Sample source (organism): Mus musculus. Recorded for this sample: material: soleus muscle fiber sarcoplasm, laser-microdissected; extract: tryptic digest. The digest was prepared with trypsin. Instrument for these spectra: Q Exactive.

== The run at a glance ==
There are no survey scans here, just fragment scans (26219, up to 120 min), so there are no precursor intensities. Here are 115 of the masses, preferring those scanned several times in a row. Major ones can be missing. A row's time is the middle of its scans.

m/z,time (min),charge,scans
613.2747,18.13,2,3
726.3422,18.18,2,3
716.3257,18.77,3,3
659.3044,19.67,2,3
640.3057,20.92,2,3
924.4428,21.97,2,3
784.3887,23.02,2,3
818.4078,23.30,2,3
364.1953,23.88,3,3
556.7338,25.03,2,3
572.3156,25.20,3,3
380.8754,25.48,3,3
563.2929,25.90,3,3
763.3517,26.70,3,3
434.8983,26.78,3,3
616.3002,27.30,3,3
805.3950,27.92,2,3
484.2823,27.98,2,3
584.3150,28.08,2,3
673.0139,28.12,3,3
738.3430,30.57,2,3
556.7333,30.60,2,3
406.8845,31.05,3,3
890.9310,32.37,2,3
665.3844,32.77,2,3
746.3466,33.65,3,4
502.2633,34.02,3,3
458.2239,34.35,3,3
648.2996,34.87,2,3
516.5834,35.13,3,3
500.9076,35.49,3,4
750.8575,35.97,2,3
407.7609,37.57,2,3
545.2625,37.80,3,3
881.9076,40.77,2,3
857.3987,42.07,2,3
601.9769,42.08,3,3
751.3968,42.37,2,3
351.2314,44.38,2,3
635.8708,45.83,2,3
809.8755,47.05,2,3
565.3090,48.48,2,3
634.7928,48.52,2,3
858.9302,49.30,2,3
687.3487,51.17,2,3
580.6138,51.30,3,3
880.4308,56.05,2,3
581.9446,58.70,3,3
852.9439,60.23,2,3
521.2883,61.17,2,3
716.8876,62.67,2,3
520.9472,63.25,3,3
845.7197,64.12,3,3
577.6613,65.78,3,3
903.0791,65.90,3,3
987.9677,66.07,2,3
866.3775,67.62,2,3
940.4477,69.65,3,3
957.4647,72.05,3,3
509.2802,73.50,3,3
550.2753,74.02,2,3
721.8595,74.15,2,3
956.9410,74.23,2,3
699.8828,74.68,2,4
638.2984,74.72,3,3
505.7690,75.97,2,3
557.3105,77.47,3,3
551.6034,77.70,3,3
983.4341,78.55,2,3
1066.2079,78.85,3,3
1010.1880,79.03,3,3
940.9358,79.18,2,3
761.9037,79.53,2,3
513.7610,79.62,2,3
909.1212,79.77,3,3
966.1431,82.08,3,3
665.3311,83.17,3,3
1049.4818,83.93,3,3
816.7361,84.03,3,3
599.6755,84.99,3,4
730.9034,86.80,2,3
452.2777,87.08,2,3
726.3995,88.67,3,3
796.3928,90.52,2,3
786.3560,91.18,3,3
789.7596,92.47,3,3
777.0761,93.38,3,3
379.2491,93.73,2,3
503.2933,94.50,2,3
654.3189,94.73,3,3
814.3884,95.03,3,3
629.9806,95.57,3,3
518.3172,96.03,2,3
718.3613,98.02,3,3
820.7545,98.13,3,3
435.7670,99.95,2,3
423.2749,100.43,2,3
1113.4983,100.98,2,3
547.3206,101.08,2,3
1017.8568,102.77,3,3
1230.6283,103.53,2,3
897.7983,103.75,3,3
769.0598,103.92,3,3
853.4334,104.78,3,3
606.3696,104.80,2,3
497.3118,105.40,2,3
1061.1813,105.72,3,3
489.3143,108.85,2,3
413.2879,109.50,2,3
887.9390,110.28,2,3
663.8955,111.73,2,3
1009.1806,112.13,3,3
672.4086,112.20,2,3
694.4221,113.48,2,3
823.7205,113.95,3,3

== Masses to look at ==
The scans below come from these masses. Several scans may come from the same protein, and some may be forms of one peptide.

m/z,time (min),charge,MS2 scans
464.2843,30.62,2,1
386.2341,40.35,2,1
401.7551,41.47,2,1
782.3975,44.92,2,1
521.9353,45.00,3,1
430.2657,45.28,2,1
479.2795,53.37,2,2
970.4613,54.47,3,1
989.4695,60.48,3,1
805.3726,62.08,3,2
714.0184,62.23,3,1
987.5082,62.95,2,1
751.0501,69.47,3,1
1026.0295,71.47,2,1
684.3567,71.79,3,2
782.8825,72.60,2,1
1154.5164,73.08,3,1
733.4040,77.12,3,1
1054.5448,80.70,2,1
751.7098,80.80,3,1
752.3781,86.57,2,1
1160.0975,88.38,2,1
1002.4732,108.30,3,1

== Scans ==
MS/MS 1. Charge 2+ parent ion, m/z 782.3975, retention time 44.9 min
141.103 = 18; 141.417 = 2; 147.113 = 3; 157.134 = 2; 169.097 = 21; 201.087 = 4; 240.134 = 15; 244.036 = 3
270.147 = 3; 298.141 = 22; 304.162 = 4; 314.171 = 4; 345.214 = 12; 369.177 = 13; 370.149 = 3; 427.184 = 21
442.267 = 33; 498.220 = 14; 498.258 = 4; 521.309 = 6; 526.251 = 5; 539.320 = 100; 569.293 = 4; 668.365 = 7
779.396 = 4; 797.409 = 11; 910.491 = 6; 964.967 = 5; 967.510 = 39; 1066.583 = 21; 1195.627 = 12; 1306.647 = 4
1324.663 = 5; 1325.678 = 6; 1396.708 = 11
ID: APAEEVGIEEPPPTK
ID confidence: 0.99
From: Titin (Ttn, A2ASS6)
Peak assignments:
539.32 y5
967.51 y9
442.27 y4
298.14 PAE internal
427.18 PAEE internal
169.10 b2
1066.58 y10
141.10 a2
240.13 b3
498.22 b5
369.18 b4
345.21 y3
1195.63 y11
797.41 y7
668.37 y6
910.49 y8
521.31 y5-H2O
1325.68 y12 isotope
1324.66 y12
526.25 PAEEV internal
779.40 y7-H2O
1306.65 y12-H2O
201.09 AE internal
147.11 y1

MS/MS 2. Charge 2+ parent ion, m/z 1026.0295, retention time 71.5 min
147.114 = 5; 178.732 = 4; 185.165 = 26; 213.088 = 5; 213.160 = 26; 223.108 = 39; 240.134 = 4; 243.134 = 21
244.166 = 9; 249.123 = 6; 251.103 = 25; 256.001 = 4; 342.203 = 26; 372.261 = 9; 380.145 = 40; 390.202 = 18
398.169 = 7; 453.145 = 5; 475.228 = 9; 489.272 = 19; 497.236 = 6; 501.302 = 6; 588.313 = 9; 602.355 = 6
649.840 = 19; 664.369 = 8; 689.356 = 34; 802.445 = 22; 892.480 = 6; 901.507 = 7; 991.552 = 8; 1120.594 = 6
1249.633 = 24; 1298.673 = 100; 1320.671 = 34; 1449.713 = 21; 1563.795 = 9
ID: VIEFLEAEEVEVYEKPK
ID confidence: 0.99
From: Titin (Ttn, A2ASS6)
Peak assignments:
1320.67 y11
342.20 b3
213.16 b2
185.17 a2
1249.63 y10
1449.71 y12
243.13 IE internal
489.27 b4
390.20 IEF internal
244.17 y2
372.26 y3
664.37 y5
991.55 y8
892.48 y7
1120.59 y9
501.30 y4
602.36 b5
147.11 y1

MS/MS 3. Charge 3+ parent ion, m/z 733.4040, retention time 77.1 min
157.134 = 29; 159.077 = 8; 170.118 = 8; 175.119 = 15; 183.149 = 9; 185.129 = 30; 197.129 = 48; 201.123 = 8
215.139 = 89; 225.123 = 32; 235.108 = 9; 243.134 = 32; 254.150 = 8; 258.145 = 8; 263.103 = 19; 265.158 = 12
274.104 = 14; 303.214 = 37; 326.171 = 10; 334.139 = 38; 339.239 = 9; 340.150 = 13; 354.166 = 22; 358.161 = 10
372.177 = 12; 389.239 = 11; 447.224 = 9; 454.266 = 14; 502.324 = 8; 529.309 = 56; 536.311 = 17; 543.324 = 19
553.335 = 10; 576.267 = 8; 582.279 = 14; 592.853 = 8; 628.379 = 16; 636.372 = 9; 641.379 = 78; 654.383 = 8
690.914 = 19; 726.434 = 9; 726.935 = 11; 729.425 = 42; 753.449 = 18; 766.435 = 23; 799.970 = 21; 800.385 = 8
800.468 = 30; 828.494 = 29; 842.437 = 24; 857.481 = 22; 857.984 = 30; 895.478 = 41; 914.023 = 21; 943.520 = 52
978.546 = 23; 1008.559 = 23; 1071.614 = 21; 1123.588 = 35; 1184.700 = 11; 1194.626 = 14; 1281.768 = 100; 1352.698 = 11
ID: EIELDFAVPLKDVTVPEKR
ID confidence: 0.99
From: Titin (Ttn, A2ASS6)
Peak assignments:
215.14 a2
641.38 y11++
529.31 y4
943.52 y8
197.13 VP internal
729.43 y6
334.14 DFA internal
303.21 y2
243.13 b2
225.12 b2-H2O
857.98 y15++ isotope
800.47 y14++ isotope
828.49 y7
978.55 y17++
857.48 y15++
354.17 b3-H2O
799.97 y14++
1071.61 y9
914.02 y16++
690.91 y12++
263.10 DF internal
536.31 y9++
628.38 y5
175.12 y1
454.27 PLKD internal
582.28 b5-H2O
340.15 ELD-H2O internal
372.18 b3
265.16 y4++
726.94 y13++ isotope
1184.70 y10
1352.70 b12-H2O
326.17 VPE internal
358.16 ELD internal
553.34 PLKDV internal
235.11 DF-CO internal
726.43 y13++
339.24 PLK internal
447.22 LDFA internal
201.12 VT internal
800.39 b7-H2O
258.15 EK internal
592.85 y10++
654.38 PLKDVT internal
Another precursor seems to contribute: LASADIETYLLEK (2+), giving b2 185.13, y3 389.24, y4 502.32, y6 766.44, y7 895.48, y8 1008.56, y9 1123.59, y10 1194.63

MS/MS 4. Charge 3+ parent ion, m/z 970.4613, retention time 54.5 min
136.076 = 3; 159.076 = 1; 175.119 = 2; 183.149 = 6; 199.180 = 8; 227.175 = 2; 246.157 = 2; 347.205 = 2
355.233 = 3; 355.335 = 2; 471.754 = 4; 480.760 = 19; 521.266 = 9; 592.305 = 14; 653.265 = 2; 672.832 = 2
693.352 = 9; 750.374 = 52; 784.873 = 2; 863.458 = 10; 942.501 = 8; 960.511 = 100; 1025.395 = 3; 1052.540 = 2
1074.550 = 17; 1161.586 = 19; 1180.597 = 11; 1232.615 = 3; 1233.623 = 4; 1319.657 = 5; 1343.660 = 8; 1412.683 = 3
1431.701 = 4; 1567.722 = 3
ID: ILQTDLSHSGQYSC[+57.0215]SASNPLGTASSTAR
ID confidence: 0.99
From: Titin (Ttn, A2ASS6)
Peak assignments:
960.51 y10
750.37 y8
1161.59 y12
480.76 y10++
1074.55 y11
592.31 y6
1180.60 b11
863.46 y9
521.27 y5
693.35 y7
1343.66 b12
199.18 a2
942.50 y10-H2O
1319.66 y14
471.75 y10-H2O++
1233.62 y13 isotope
1412.68 b13-H2O
1232.62 y13
136.08 imm Y
355.23 b3
1052.54 b10
227.18 b2
175.12 y1
347.21 y3
246.16 y2
159.08 SA internal

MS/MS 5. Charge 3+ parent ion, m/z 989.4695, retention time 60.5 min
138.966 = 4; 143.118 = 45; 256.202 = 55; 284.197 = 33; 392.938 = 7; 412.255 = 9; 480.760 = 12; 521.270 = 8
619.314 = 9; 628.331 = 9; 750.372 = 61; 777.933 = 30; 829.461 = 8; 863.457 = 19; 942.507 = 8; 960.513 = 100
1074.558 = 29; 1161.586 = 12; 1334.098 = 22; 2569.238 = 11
ID: [+57.0215]-ILQTDLSHSGQYSC[+57.0215]SASNPLGTASSTAR
ID confidence: 0.40
From: Titin (Ttn, A2ASS6), if the peptide is right
Peak assignments:
960.51 y10
750.37 y8
256.20 a2
143.12 a1
284.20 b2
1074.56 y11
863.46 y9
1161.59 y12
480.76 y10++
412.26 b3
619.31 b11++
628.33 b5
521.27 y5
942.51 y10-H2O

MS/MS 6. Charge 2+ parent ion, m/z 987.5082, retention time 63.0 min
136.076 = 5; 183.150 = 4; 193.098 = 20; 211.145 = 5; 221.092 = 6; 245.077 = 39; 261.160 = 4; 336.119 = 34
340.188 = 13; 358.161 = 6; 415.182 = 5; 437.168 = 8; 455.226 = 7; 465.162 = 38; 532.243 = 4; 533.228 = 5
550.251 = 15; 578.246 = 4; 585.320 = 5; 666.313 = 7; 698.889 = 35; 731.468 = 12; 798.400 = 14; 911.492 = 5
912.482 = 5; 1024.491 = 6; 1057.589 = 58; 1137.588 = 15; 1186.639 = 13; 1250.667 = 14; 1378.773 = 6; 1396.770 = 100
ID: GYDEIPLEPNDKTEILK
ID confidence: 0.90
From: Titin (Ttn, A2ASS6)
Peak assignments:
1396.77 y12
1057.59 y9
245.08 DE internal
465.16 b4
698.89 y12++
336.12 b3
193.10 a2
550.25 a5
1186.64 y10
340.19 EIP internal
731.47 y6
437.17 a4
455.23 PNDK internal
666.31 PLEPND internal
358.16 DEI internal
221.09 b2
211.15 IP internal
136.08 imm Y
578.25 b5
183.15 IP-CO internal

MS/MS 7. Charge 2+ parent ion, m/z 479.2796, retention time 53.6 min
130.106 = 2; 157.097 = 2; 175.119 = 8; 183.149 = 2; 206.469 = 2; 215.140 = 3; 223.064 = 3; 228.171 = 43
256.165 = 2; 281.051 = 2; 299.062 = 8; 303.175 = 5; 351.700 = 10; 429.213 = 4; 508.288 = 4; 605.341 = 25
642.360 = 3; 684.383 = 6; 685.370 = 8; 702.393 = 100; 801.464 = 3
ID: [+57.0215]-VVPPSFVR
ID confidence: 0.85
From: Titin (Ttn, A2ASS6)
Peak assignments:
702.39 y6
228.17 a2
605.34 y5
351.70 y6++
685.37 y6-NH3
175.12 y1
303.18 y5++
508.29 y4
429.21 PPSF internal
801.46 y7
256.17 b2
157.10 b1

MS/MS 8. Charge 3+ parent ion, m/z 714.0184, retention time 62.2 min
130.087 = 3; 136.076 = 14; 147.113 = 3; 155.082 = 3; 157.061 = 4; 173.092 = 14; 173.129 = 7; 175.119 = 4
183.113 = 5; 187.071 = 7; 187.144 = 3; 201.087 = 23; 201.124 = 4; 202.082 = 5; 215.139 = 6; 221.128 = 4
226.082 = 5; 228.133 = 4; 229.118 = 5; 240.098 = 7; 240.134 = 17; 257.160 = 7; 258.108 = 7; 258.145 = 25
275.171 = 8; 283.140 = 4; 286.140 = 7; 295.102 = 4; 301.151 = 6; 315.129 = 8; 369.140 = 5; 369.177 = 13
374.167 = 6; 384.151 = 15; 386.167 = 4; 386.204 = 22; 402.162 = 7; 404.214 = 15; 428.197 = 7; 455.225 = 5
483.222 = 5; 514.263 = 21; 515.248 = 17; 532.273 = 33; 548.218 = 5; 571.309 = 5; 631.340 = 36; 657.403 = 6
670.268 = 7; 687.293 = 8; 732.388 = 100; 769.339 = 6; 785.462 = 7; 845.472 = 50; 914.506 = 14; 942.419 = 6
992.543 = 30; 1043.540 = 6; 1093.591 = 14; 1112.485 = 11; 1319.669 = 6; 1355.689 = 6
ID: AENSVGEVSSSTFLTVQEQK
ID confidence: 0.99
From: Titin (Ttn, A2ASS6)
Peak assignments:
732.39 y6
845.47 y7
631.34 y5
532.27 y4
992.54 y8
258.15 y2-NH3
201.09 b2
386.20 y3-H2O
514.26 y4-H2O
515.25 y4-NH3
384.15 b4-H2O
404.21 y3
173.09 a2
1093.59 y9
275.17 y2
687.29 b7
315.13 b3
173.13 TV-CO internal
187.07 GE internal
402.16 b4
240.10 QE-H2O internal
258.11 QE internal
257.16 y2-H2O
670.27 b7-NH3
286.14 VGE internal
301.15 NSV internal
769.34 b8-NH3
942.42 b10-H2O
215.14 LT internal
374.17 a4
483.22 b5-H2O
202.08 NS internal
183.11 TV-H2O internal
229.12 EV internal
386.17 QEQ internal
228.13 VQ internal
283.14 NSV-H2O internal
201.12 TV internal
130.09 y1-NH3
187.14 LT-CO internal
147.11 y1

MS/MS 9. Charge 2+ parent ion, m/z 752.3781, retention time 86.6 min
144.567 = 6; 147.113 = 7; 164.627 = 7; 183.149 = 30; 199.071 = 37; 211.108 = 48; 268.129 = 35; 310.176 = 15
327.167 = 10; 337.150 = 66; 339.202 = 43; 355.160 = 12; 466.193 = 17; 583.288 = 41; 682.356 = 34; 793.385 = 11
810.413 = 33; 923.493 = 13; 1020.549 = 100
ID: IN[-17.0265]GSEPLQVSWYK
ID confidence: 0.75
From: Titin (Ttn, A2ASS6), if the peptide is right
Peak assignments:
1020.55 y8
337.15 b4-H2O
211.11 b2
339.20 PLQ internal
583.29 y4
268.13 b3
682.36 y5
810.41 y6
466.19 b5-H2O
310.18 y2
923.49 y7
355.16 b4
793.39 y6-NH3
327.17 a4
147.11 y1

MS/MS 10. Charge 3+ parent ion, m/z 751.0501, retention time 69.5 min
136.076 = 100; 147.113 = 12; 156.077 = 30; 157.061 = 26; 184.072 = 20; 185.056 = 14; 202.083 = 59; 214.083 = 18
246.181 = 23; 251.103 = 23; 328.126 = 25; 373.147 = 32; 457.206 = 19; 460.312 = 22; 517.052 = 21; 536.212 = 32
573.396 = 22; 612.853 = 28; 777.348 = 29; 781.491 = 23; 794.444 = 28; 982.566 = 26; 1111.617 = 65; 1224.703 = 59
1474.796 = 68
ID: [+57.0215]-SGGNYQISYLENSAHLTIVK
ID confidence: 0.75
From: Titin (Ttn, A2ASS6), if the peptide is right
Peak assignments:
136.08 imm Y
1474.80 y13
1111.62 y10
202.08 b2
1224.70 y11
373.15 b4
536.21 b5
777.35 b7
794.44 y14++
612.85 y11++
982.57 y9
781.49 y7
251.10 SY internal
246.18 y2
460.31 y4
573.40 y5
184.07 b2-H2O
147.11 y1

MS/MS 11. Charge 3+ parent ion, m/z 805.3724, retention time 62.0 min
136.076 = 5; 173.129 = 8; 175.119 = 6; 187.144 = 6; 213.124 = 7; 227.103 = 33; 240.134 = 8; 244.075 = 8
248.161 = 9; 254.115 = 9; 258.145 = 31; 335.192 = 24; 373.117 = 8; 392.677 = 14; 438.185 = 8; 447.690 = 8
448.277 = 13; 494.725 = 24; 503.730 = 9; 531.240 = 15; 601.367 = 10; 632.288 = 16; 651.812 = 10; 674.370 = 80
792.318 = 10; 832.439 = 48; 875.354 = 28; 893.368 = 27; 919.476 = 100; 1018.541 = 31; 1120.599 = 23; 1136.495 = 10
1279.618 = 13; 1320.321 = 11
ID: [+57.0215]-VTTGDTC[+57.0215]TLEC[+57.0215]TVSGTPELSTK
ID confidence: 0.75
From: Titin (Ttn, A2ASS6), if the peptide is right
Peak assignments:
919.48 y9
674.37 y6
832.44 y8
227.10 PE internal
1018.54 y10
258.15 b2
875.35 b8-H2O
893.37 b8
335.19 y3
632.29 b6
531.24 b5
448.28 y4
1279.62 y12
792.32 b7
248.16 y2
240.13 b2-H2O

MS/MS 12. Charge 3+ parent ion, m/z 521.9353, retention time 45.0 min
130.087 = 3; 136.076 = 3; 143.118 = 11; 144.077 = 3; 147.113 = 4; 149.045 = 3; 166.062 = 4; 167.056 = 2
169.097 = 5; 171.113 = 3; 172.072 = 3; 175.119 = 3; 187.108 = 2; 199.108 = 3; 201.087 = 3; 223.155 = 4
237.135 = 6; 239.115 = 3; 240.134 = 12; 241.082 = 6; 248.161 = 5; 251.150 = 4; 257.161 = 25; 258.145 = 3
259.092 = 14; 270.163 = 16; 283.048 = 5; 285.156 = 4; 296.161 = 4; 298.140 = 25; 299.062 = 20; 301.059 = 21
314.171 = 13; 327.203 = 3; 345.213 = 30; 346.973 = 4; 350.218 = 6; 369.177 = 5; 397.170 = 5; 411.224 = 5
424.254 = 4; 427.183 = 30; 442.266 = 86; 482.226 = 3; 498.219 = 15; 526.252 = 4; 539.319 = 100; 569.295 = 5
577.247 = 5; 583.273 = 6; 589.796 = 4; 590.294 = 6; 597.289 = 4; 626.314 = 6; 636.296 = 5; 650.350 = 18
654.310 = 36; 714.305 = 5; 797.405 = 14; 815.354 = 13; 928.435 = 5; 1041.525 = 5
The same neutral mass as scan 1, at another charge and at about the same time. Recurring here: scan 1's b3, b4, b5, y1, y3, y4, y5 and y7.
ID: APAEEVGIEEPPPTK
ID confidence: 0.99
From: Titin (Ttn, A2ASS6)
Peak assignments:
539.32 y5
442.27 y4
654.31 b7
345.21 y3
427.18 PAEE internal
298.14 PAE internal
650.35 y6-H2O
270.16 y5++
498.22 b5
259.09 EE internal
797.41 y7
240.13 b3
143.12 GI-CO internal
626.31 a7
583.27 PAEEVG internal
241.08 EE-H2O internal
169.10 b2
248.16 y2
569.30 a6
636.30 b7-H2O
369.18 b4
597.29 b6
147.11 y1
424.25 y4-H2O
589.80 y11-NH3++
296.16 PPT internal
526.25 PAEEV internal
171.11 GI internal
199.11 PT internal
327.20 y3-H2O
130.09 y1-NH3
201.09 AE internal

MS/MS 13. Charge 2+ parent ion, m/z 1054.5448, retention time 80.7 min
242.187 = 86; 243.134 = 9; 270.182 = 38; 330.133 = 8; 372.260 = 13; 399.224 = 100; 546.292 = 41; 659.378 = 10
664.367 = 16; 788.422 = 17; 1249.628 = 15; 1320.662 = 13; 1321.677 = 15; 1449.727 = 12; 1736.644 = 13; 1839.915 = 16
Against scan 2, the neutral mass is about 57.03 Da heavier. Shared peaks include scan 2's y3, y5, y10 and y11. Shifted by that mass: that scan's b3 to 399.22, b4 to 546.29, b5 to 659.38.
ID: [+57.0215]-VIEFLEAEEVEVYEKPK
ID confidence: 0.75
From: Titin (Ttn, A2ASS6), if the peptide is right
Peak assignments:
399.22 b3
242.19 a2
546.29 b4
270.18 b2
788.42 b6
664.37 y5
1249.63 y10
1321.68 y11 isotope
372.26 y3
1320.66 y11
659.38 b5
243.13 IE internal
330.13 EAE internal

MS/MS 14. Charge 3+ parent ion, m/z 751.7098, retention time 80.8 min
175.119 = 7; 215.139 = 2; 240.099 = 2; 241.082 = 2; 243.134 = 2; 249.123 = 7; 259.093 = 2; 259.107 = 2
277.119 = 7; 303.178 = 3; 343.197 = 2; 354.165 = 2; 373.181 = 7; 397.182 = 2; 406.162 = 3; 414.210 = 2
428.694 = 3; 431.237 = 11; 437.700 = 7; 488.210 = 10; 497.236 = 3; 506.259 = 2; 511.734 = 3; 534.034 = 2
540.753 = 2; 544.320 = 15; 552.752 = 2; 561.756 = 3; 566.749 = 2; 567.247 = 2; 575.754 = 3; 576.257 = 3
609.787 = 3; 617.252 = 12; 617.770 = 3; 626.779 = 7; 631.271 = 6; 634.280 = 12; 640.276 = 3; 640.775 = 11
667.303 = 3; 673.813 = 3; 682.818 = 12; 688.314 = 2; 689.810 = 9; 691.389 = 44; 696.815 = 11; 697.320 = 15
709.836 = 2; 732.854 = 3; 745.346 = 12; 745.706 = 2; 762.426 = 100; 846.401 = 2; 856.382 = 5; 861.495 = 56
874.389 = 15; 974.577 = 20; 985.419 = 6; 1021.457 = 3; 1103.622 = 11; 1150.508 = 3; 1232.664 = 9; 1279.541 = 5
ID: SERDEKEFEELVAFIQQR
ID confidence: 0.99
From: Titin (Ttn, A2ASS6)
Peak assignments:
762.43 y6
861.50 y7
691.39 y5
974.58 y8
544.32 y4
874.39 b7
697.32 b11++ isotope
745.35 b6
617.25 b5
1103.62 y9
696.82 b11++
431.24 y3
488.21 b4
1232.66 y10
277.12 EF internal
373.18 b3
249.12 EF-CO internal
437.70 b7++
175.12 y1
631.27 b10-H2O++
856.38 b7-H2O
1279.54 b10
428.69 b7-H2O++
303.18 y2
640.28 b10++
1021.46 b8
1150.51 b9
406.16 EFE internal
576.26 b9++ isotope
575.75 b9++
414.21 y3-NH3
846.40 b14-H2O++
215.14 EL-CO internal
745.71 prec-H2O+++
259.11 EF-H2O internal
567.25 b9-NH3++
241.08 EE-H2O internal
566.75 b9-H2O++
259.09 EE internal
243.13 EL internal

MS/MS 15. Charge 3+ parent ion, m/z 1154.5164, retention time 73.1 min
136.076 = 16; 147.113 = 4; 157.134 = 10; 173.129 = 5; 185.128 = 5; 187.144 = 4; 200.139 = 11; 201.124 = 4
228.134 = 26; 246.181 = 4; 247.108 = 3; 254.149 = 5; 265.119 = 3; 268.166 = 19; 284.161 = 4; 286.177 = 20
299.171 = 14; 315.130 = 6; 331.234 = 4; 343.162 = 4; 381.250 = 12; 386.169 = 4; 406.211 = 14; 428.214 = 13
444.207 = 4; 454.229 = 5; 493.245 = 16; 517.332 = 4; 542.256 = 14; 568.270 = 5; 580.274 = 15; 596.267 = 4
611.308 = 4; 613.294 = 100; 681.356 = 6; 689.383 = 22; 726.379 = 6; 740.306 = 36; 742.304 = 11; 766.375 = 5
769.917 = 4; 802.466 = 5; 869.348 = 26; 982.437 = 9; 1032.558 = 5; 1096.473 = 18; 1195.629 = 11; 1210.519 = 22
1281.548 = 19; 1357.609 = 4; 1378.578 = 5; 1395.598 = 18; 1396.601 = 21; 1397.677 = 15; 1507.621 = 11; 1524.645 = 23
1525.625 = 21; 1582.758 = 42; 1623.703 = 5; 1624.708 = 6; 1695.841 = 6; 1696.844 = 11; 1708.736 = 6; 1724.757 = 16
ID: ALTINDADDTDAGTYTVTVENANNLEC[+57.0215]SSC[+57.0215]VK
ID confidence: 0.99
From: Titin (Ttn, A2ASS6)
Peak assignments:
740.31 y6
228.13 IN internal
869.35 y7
1524.65 y13
1210.52 y10
1396.60 y12 isotope
286.18 b3
268.17 b3-H2O
1281.55 y11
1096.47 y9
1395.60 y12
136.08 imm Y
1724.76 y15
493.25 y4
580.27 y5
406.21 y3
381.25 b4-H2O
200.14 IN-CO internal
1507.62 y13-NH3
157.13 a2
982.44 y8
315.13 ENA internal
681.36 b7-H2O
1624.71 y14 isotope
1378.58 y12-NH3
1623.70 y14
173.13 TV-CO internal
185.13 b2
246.18 y2
444.21 TIND internal
147.11 y1
611.31 b6-NH3
201.12 TV internal
343.16 IND internal
265.12 TY internal
247.11 TY-H2O internal

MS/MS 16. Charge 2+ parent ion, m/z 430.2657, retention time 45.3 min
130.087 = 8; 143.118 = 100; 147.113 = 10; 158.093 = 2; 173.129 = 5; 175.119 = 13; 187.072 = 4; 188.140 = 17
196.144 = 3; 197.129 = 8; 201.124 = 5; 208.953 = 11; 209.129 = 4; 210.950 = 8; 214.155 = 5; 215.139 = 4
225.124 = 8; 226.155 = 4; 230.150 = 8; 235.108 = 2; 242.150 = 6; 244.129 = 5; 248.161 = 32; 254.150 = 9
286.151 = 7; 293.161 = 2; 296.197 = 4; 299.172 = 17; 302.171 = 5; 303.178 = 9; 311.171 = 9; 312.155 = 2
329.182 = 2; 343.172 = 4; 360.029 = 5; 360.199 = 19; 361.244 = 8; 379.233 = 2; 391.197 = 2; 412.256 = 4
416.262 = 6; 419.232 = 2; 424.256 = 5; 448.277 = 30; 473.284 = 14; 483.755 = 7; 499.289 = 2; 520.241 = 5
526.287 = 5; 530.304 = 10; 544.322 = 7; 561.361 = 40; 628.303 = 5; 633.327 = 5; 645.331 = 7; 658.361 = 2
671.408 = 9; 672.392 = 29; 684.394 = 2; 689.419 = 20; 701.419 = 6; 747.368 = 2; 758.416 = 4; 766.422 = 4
ID: [+57.0215]-IQISITK
ID confidence: 0.90
From: Titin (Ttn, A2ASS6)
Peak assignments:
143.12 a1
561.36 y5
248.16 y2
448.28 y4
672.39 y6-NH3
689.42 y6
299.17 b2
147.11 y1
311.17 QIS-H2O internal
671.41 y6-H2O
130.09 y1-NH3
197.13 IT-H2O internal
230.15 y2-H2O
361.24 y3
242.15 QI internal
201.12 IS internal
214.16 QI-CO internal
173.13 IS-CO internal
302.17 SIT internal
412.26 b3
215.14 IT internal
329.18 QIS internal
499.29 b4

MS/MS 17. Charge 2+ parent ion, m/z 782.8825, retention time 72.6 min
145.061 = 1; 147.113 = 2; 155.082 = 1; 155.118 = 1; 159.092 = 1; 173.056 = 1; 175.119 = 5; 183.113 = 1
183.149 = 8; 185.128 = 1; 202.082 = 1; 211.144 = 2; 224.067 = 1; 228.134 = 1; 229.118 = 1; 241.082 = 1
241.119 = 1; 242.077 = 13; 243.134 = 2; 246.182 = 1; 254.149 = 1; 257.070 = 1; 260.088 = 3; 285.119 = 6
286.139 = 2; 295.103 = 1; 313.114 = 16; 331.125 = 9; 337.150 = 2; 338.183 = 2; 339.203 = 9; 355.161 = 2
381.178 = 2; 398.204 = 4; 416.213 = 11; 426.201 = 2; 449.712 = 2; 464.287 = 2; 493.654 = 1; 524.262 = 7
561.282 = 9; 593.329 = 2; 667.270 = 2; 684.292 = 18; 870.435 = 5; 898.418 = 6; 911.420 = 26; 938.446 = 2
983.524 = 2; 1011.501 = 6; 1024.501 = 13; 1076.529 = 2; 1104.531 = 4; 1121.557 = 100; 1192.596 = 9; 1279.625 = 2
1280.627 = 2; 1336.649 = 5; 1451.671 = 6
ID: LN[+0.9840]GSAPIQVC[+57.0215]WYR
ID confidence: 0.99
From: Titin (Ttn, A2ASS6)
Peak assignments:
1121.56 y8
911.42 y6
684.29 y4
1024.50 y7
242.08 N[+0.9840]GS-H2O internal
1192.60 y9
561.28 y8++
331.13 N[+0.9840]GSA internal
339.20 PIQ internal
183.15 PI-CO internal
524.26 y3
1451.67 y12
1336.65 y11
175.12 y1
1104.53 y8-NH3
260.09 N[+0.9840]GS internal
1280.63 y10 isotope
286.14 b3
355.16 b4-H2O
211.14 PI internal
1279.63 y10
426.20 b5-H2O
667.27 y4-NH3
338.18 y2
159.09 imm W
229.12 b2
228.13 QV internal
173.06 N[+0.9840]G internal
145.06 GS internal

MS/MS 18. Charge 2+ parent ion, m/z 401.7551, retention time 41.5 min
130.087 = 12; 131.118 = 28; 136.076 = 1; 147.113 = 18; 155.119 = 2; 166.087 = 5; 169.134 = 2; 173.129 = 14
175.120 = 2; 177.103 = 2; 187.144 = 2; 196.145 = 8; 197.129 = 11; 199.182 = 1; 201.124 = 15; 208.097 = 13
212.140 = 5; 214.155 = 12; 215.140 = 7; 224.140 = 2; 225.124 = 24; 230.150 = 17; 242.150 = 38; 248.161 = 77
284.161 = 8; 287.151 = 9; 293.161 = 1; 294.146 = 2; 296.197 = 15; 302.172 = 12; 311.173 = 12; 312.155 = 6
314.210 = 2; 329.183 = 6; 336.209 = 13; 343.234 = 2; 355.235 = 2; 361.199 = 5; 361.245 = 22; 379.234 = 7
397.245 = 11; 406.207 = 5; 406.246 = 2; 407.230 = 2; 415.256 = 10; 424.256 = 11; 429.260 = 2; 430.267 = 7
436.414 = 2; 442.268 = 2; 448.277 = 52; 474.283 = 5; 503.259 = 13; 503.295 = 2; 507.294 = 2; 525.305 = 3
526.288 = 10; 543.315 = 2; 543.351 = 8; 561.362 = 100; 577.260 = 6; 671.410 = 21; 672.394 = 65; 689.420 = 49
Against scan 16, the neutral mass is about 57.02 Da lighter. Shared peaks include that scan's y1, y2, y3, y4, y5 and y6. Shifted by that mass: that scan's b2 to 242.15, b3 to 355.24, b4 to 442.27.
ID: IQISITK
ID confidence: 0.99
From: Titin (Ttn, A2ASS6)
Peak assignments:
561.36 y5
248.16 y2
672.39 y6-NH3
448.28 y4
689.42 y6
242.15 b2
225.12 b2-NH3
361.25 y3
671.41 y6-H2O
147.11 y1
230.15 y2-H2O
201.12 IS internal
296.20 ISI-H2O internal
173.13 IS-CO internal
336.21 y6-H2O++
302.17 SIT internal
311.17 QIS-H2O internal
130.09 y1-NH3
214.16 a2
197.13 IT-H2O internal
424.26 b4-H2O
415.26 ISIT internal
543.35 y5-H2O
284.16 SIT-H2O internal
215.14 IT internal
430.27 y4-H2O
329.18 QIS internal
343.23 y3-H2O
224.14 b2-H2O
442.27 b4
187.14 IT-CO internal
314.21 ISI internal
355.24 b3

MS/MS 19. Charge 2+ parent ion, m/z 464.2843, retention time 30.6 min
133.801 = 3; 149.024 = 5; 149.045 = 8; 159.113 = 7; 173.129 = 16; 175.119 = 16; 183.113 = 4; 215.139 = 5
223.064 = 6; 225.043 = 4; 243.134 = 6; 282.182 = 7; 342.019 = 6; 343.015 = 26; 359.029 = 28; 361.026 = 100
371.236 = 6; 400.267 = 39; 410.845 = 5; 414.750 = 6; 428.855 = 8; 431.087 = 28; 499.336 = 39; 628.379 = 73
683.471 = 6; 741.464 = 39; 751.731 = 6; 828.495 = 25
ID: VSIEVPKR
ID confidence: 0.99
From: Titin (Ttn, A2ASS6)
Peak assignments:
628.38 y5
499.34 y4
741.46 y6
400.27 y3
828.50 y7
175.12 y1
282.18 b3-H2O
159.11 a2
414.75 y7++
243.13 IE internal
371.24 y6++
215.14 IE-CO internal

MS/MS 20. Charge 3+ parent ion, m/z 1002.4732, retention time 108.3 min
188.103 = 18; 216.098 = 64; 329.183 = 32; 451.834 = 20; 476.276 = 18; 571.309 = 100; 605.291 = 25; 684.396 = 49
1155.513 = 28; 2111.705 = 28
ID: [+57.0215]-SAILEILSSTVEDSGQYNC[+57.0215]YIENASGK
ID confidence: 0.40
From: Titin (Ttn, A2ASS6), if the peptide is right
Peak assignments:
571.31 b5
216.10 b2
684.40 b6
329.18 b3
1155.51 y10
605.29 y6
188.10 a2

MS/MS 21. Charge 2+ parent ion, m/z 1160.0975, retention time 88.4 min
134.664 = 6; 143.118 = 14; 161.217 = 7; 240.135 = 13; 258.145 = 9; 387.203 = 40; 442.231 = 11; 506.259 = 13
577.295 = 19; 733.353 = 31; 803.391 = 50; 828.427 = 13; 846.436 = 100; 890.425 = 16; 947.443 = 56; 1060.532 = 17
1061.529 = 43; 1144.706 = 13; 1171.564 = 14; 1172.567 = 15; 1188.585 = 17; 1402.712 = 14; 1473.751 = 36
ID: [+57.0215]-ISFVDNIATLQLGSPEASQSGK
ID confidence: 0.70
From: Titin (Ttn, A2ASS6), if the peptide is right
Peak assignments:
846.44 b7
947.44 y10
803.39 y8
387.20 b3-H2O
1473.75 y15
733.35 b6
577.30 y6
1060.53 y11
1188.59 y12
890.43 y9
1172.57 y12-NH3 isotope
1171.56 y12-NH3
143.12 a1
1402.71 y14
506.26 y5
828.43 b7-H2O
240.14 b2-H2O
442.23 VDNI internal
258.15 b2

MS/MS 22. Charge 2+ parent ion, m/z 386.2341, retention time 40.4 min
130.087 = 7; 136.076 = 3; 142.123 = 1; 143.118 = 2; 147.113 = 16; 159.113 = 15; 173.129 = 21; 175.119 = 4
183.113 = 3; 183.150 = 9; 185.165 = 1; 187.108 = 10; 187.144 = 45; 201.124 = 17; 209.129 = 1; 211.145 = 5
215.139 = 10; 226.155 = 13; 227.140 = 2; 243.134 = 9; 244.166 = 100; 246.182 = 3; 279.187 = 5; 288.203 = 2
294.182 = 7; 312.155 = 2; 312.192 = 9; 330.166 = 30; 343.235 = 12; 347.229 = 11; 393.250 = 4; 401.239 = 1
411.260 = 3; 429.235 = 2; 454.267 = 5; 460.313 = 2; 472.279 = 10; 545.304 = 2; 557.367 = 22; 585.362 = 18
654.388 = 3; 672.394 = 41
Relative to scan 19, this peptide measures about 156.10 Da lighter. Shifted by that mass: scan 19's y3 to 244.17 (y2 here), y4 to 343.24 (y3 here), y5 to 472.28 (y4 here), y6 to 585.36 (y5 here), y7 to 672.39 (y6 here).
ID: VSIEVPK
ID confidence: 0.99
From: Titin (Ttn, A2ASS6)
Peak assignments:
244.17 y2
672.39 y6
330.17 SIE internal
173.13 SI-CO internal
585.36 y5
201.12 SI internal
147.11 y1
159.11 a2
226.16 y2-H2O
343.24 y3
187.11 b2
215.14 IE-CO internal
472.28 y4
243.13 IE internal
130.09 y1-NH3
454.27 y4-H2O
183.11 SI-H2O internal
654.39 y6-H2O
312.16 SIE-H2O internal
227.14 y2-NH3
429.24 b4
401.24 a4

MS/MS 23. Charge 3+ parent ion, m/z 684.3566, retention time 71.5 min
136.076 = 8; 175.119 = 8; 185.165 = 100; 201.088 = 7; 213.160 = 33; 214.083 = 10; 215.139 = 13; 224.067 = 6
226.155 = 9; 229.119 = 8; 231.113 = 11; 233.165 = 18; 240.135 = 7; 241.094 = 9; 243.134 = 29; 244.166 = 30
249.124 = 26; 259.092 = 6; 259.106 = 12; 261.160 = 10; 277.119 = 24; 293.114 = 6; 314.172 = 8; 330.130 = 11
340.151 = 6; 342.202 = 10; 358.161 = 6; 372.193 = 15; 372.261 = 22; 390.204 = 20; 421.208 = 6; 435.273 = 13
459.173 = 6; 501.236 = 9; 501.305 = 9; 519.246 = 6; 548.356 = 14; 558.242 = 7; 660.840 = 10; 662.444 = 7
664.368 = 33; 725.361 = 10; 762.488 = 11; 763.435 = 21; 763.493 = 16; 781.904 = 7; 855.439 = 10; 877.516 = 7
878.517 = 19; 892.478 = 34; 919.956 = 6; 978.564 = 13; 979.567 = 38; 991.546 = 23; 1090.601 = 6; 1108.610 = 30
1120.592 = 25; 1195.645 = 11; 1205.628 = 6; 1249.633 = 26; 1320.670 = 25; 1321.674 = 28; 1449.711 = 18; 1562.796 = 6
Same neutral mass as scan 2, in a different charge state and at about the same time. Shared peaks include scan 2's y4, y5, y7, y8, y9, y10, y11 and y12.
ID: VIEFLEAEEVEVYEKPK
ID confidence: 0.99
From: Titin (Ttn, A2ASS6)
Peak assignments:
185.17 a2
892.48 y7
664.37 y5
213.16 b2
244.17 y2
243.13 IE internal
1321.67 y11 isotope
249.12 EF-CO internal
1249.63 y10
1320.67 y11
1120.59 y9
277.12 EF internal
991.55 y8
372.26 y3
763.44 y6
390.20 IEF internal
1449.71 y12
233.17 FL-CO internal
372.19 IEF-H2O internal
215.14 IE-CO internal
259.11 EF-H2O internal
330.13 EAE internal
660.84 y11++
342.20 b3
855.44 y14++
725.36 y12++
261.16 FL internal
501.31 y4
226.16 y2-H2O
314.17 LEA internal
229.12 EV internal
136.08 imm Y
201.09 EA internal
781.90 y13++
421.21 YEK internal
519.25 EFLE internal
919.96 y15++
259.09 EE internal
358.16 EEV internal
459.17 EAEE internal
1562.80 y13
340.15 EEV-H2O internal
293.11 YE internal

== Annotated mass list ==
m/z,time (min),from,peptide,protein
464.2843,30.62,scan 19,VSIEVPKR,Ttn
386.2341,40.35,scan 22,VSIEVPK,Ttn
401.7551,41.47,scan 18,IQISITK,Ttn
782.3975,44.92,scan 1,APAEEVGIEEPPPTK,Ttn
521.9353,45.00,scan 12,APAEEVGIEEPPPTK,Ttn
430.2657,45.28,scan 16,[+57.0215]-IQISITK,Ttn
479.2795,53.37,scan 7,[+57.0215]-VVPPSFVR,Ttn
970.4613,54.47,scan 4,ILQTDLSHSGQYSC[+57.0215]SASNPLGTASSTAR,Ttn
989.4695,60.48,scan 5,[+57.0215]-ILQTDLSHSGQYSC[+57.0215]SASNPLGTASSTAR (only a guess),"Ttn, if the peptide is right"
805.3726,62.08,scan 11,[+57.0215]-VTTGDTC[+57.0215]TLEC[+57.0215]TVSGTPELSTK (uncertain),"Ttn, if the peptide is right"
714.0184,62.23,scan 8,AENSVGEVSSSTFLTVQEQK,Ttn
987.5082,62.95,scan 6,GYDEIPLEPNDKTEILK,Ttn
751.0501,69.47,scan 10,[+57.0215]-SGGNYQISYLENSAHLTIVK (uncertain),"Ttn, if the peptide is right"
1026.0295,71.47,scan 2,VIEFLEAEEVEVYEKPK,Ttn
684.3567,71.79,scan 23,VIEFLEAEEVEVYEKPK,Ttn
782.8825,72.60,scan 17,LN[+0.9840]GSAPIQVC[+57.0215]WYR,Ttn
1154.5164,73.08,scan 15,ALTINDADDTDAGTYTVTVENANNLEC[+57.0215]SSC[+57.0215]VK,Ttn
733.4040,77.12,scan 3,EIELDFAVPLKDVTVPEKR,Ttn
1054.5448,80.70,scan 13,[+57.0215]-VIEFLEAEEVEVYEKPK (uncertain),"Ttn, if the peptide is right"
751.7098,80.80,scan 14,SERDEKEFEELVAFIQQR,Ttn
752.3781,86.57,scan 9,IN[-17.0265]GSEPLQVSWYK (uncertain),"Ttn, if the peptide is right"
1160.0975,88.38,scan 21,[+57.0215]-ISFVDNIATLQLGSPEASQSGK (uncertain),"Ttn, if the peptide is right"
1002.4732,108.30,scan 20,[+57.0215]-SAILEILSSTVEDSGQYNC[+57.0215]YIENASGK (only a guess),"Ttn, if the peptide is right"

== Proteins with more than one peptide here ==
- Scans 1, 2, 3, 4, 6, 7, 8, 12, 14, 15, 16, 17, 18, 19, 22 and 23: 13 peptides of Titin (Ttn, A2ASS6). These scans cover residues 7086-7098, 7122-7149, 7626-7633, 8923-8942, 9520-9537, 10494-10508, 10578-10585, 10724-10730, 11355-11371, 13057-13088, 13130-13146 and 13272-13290 of its 35213 residues. Scans 5, 9, 10, 11, 13, 20 and 21 may belong here too.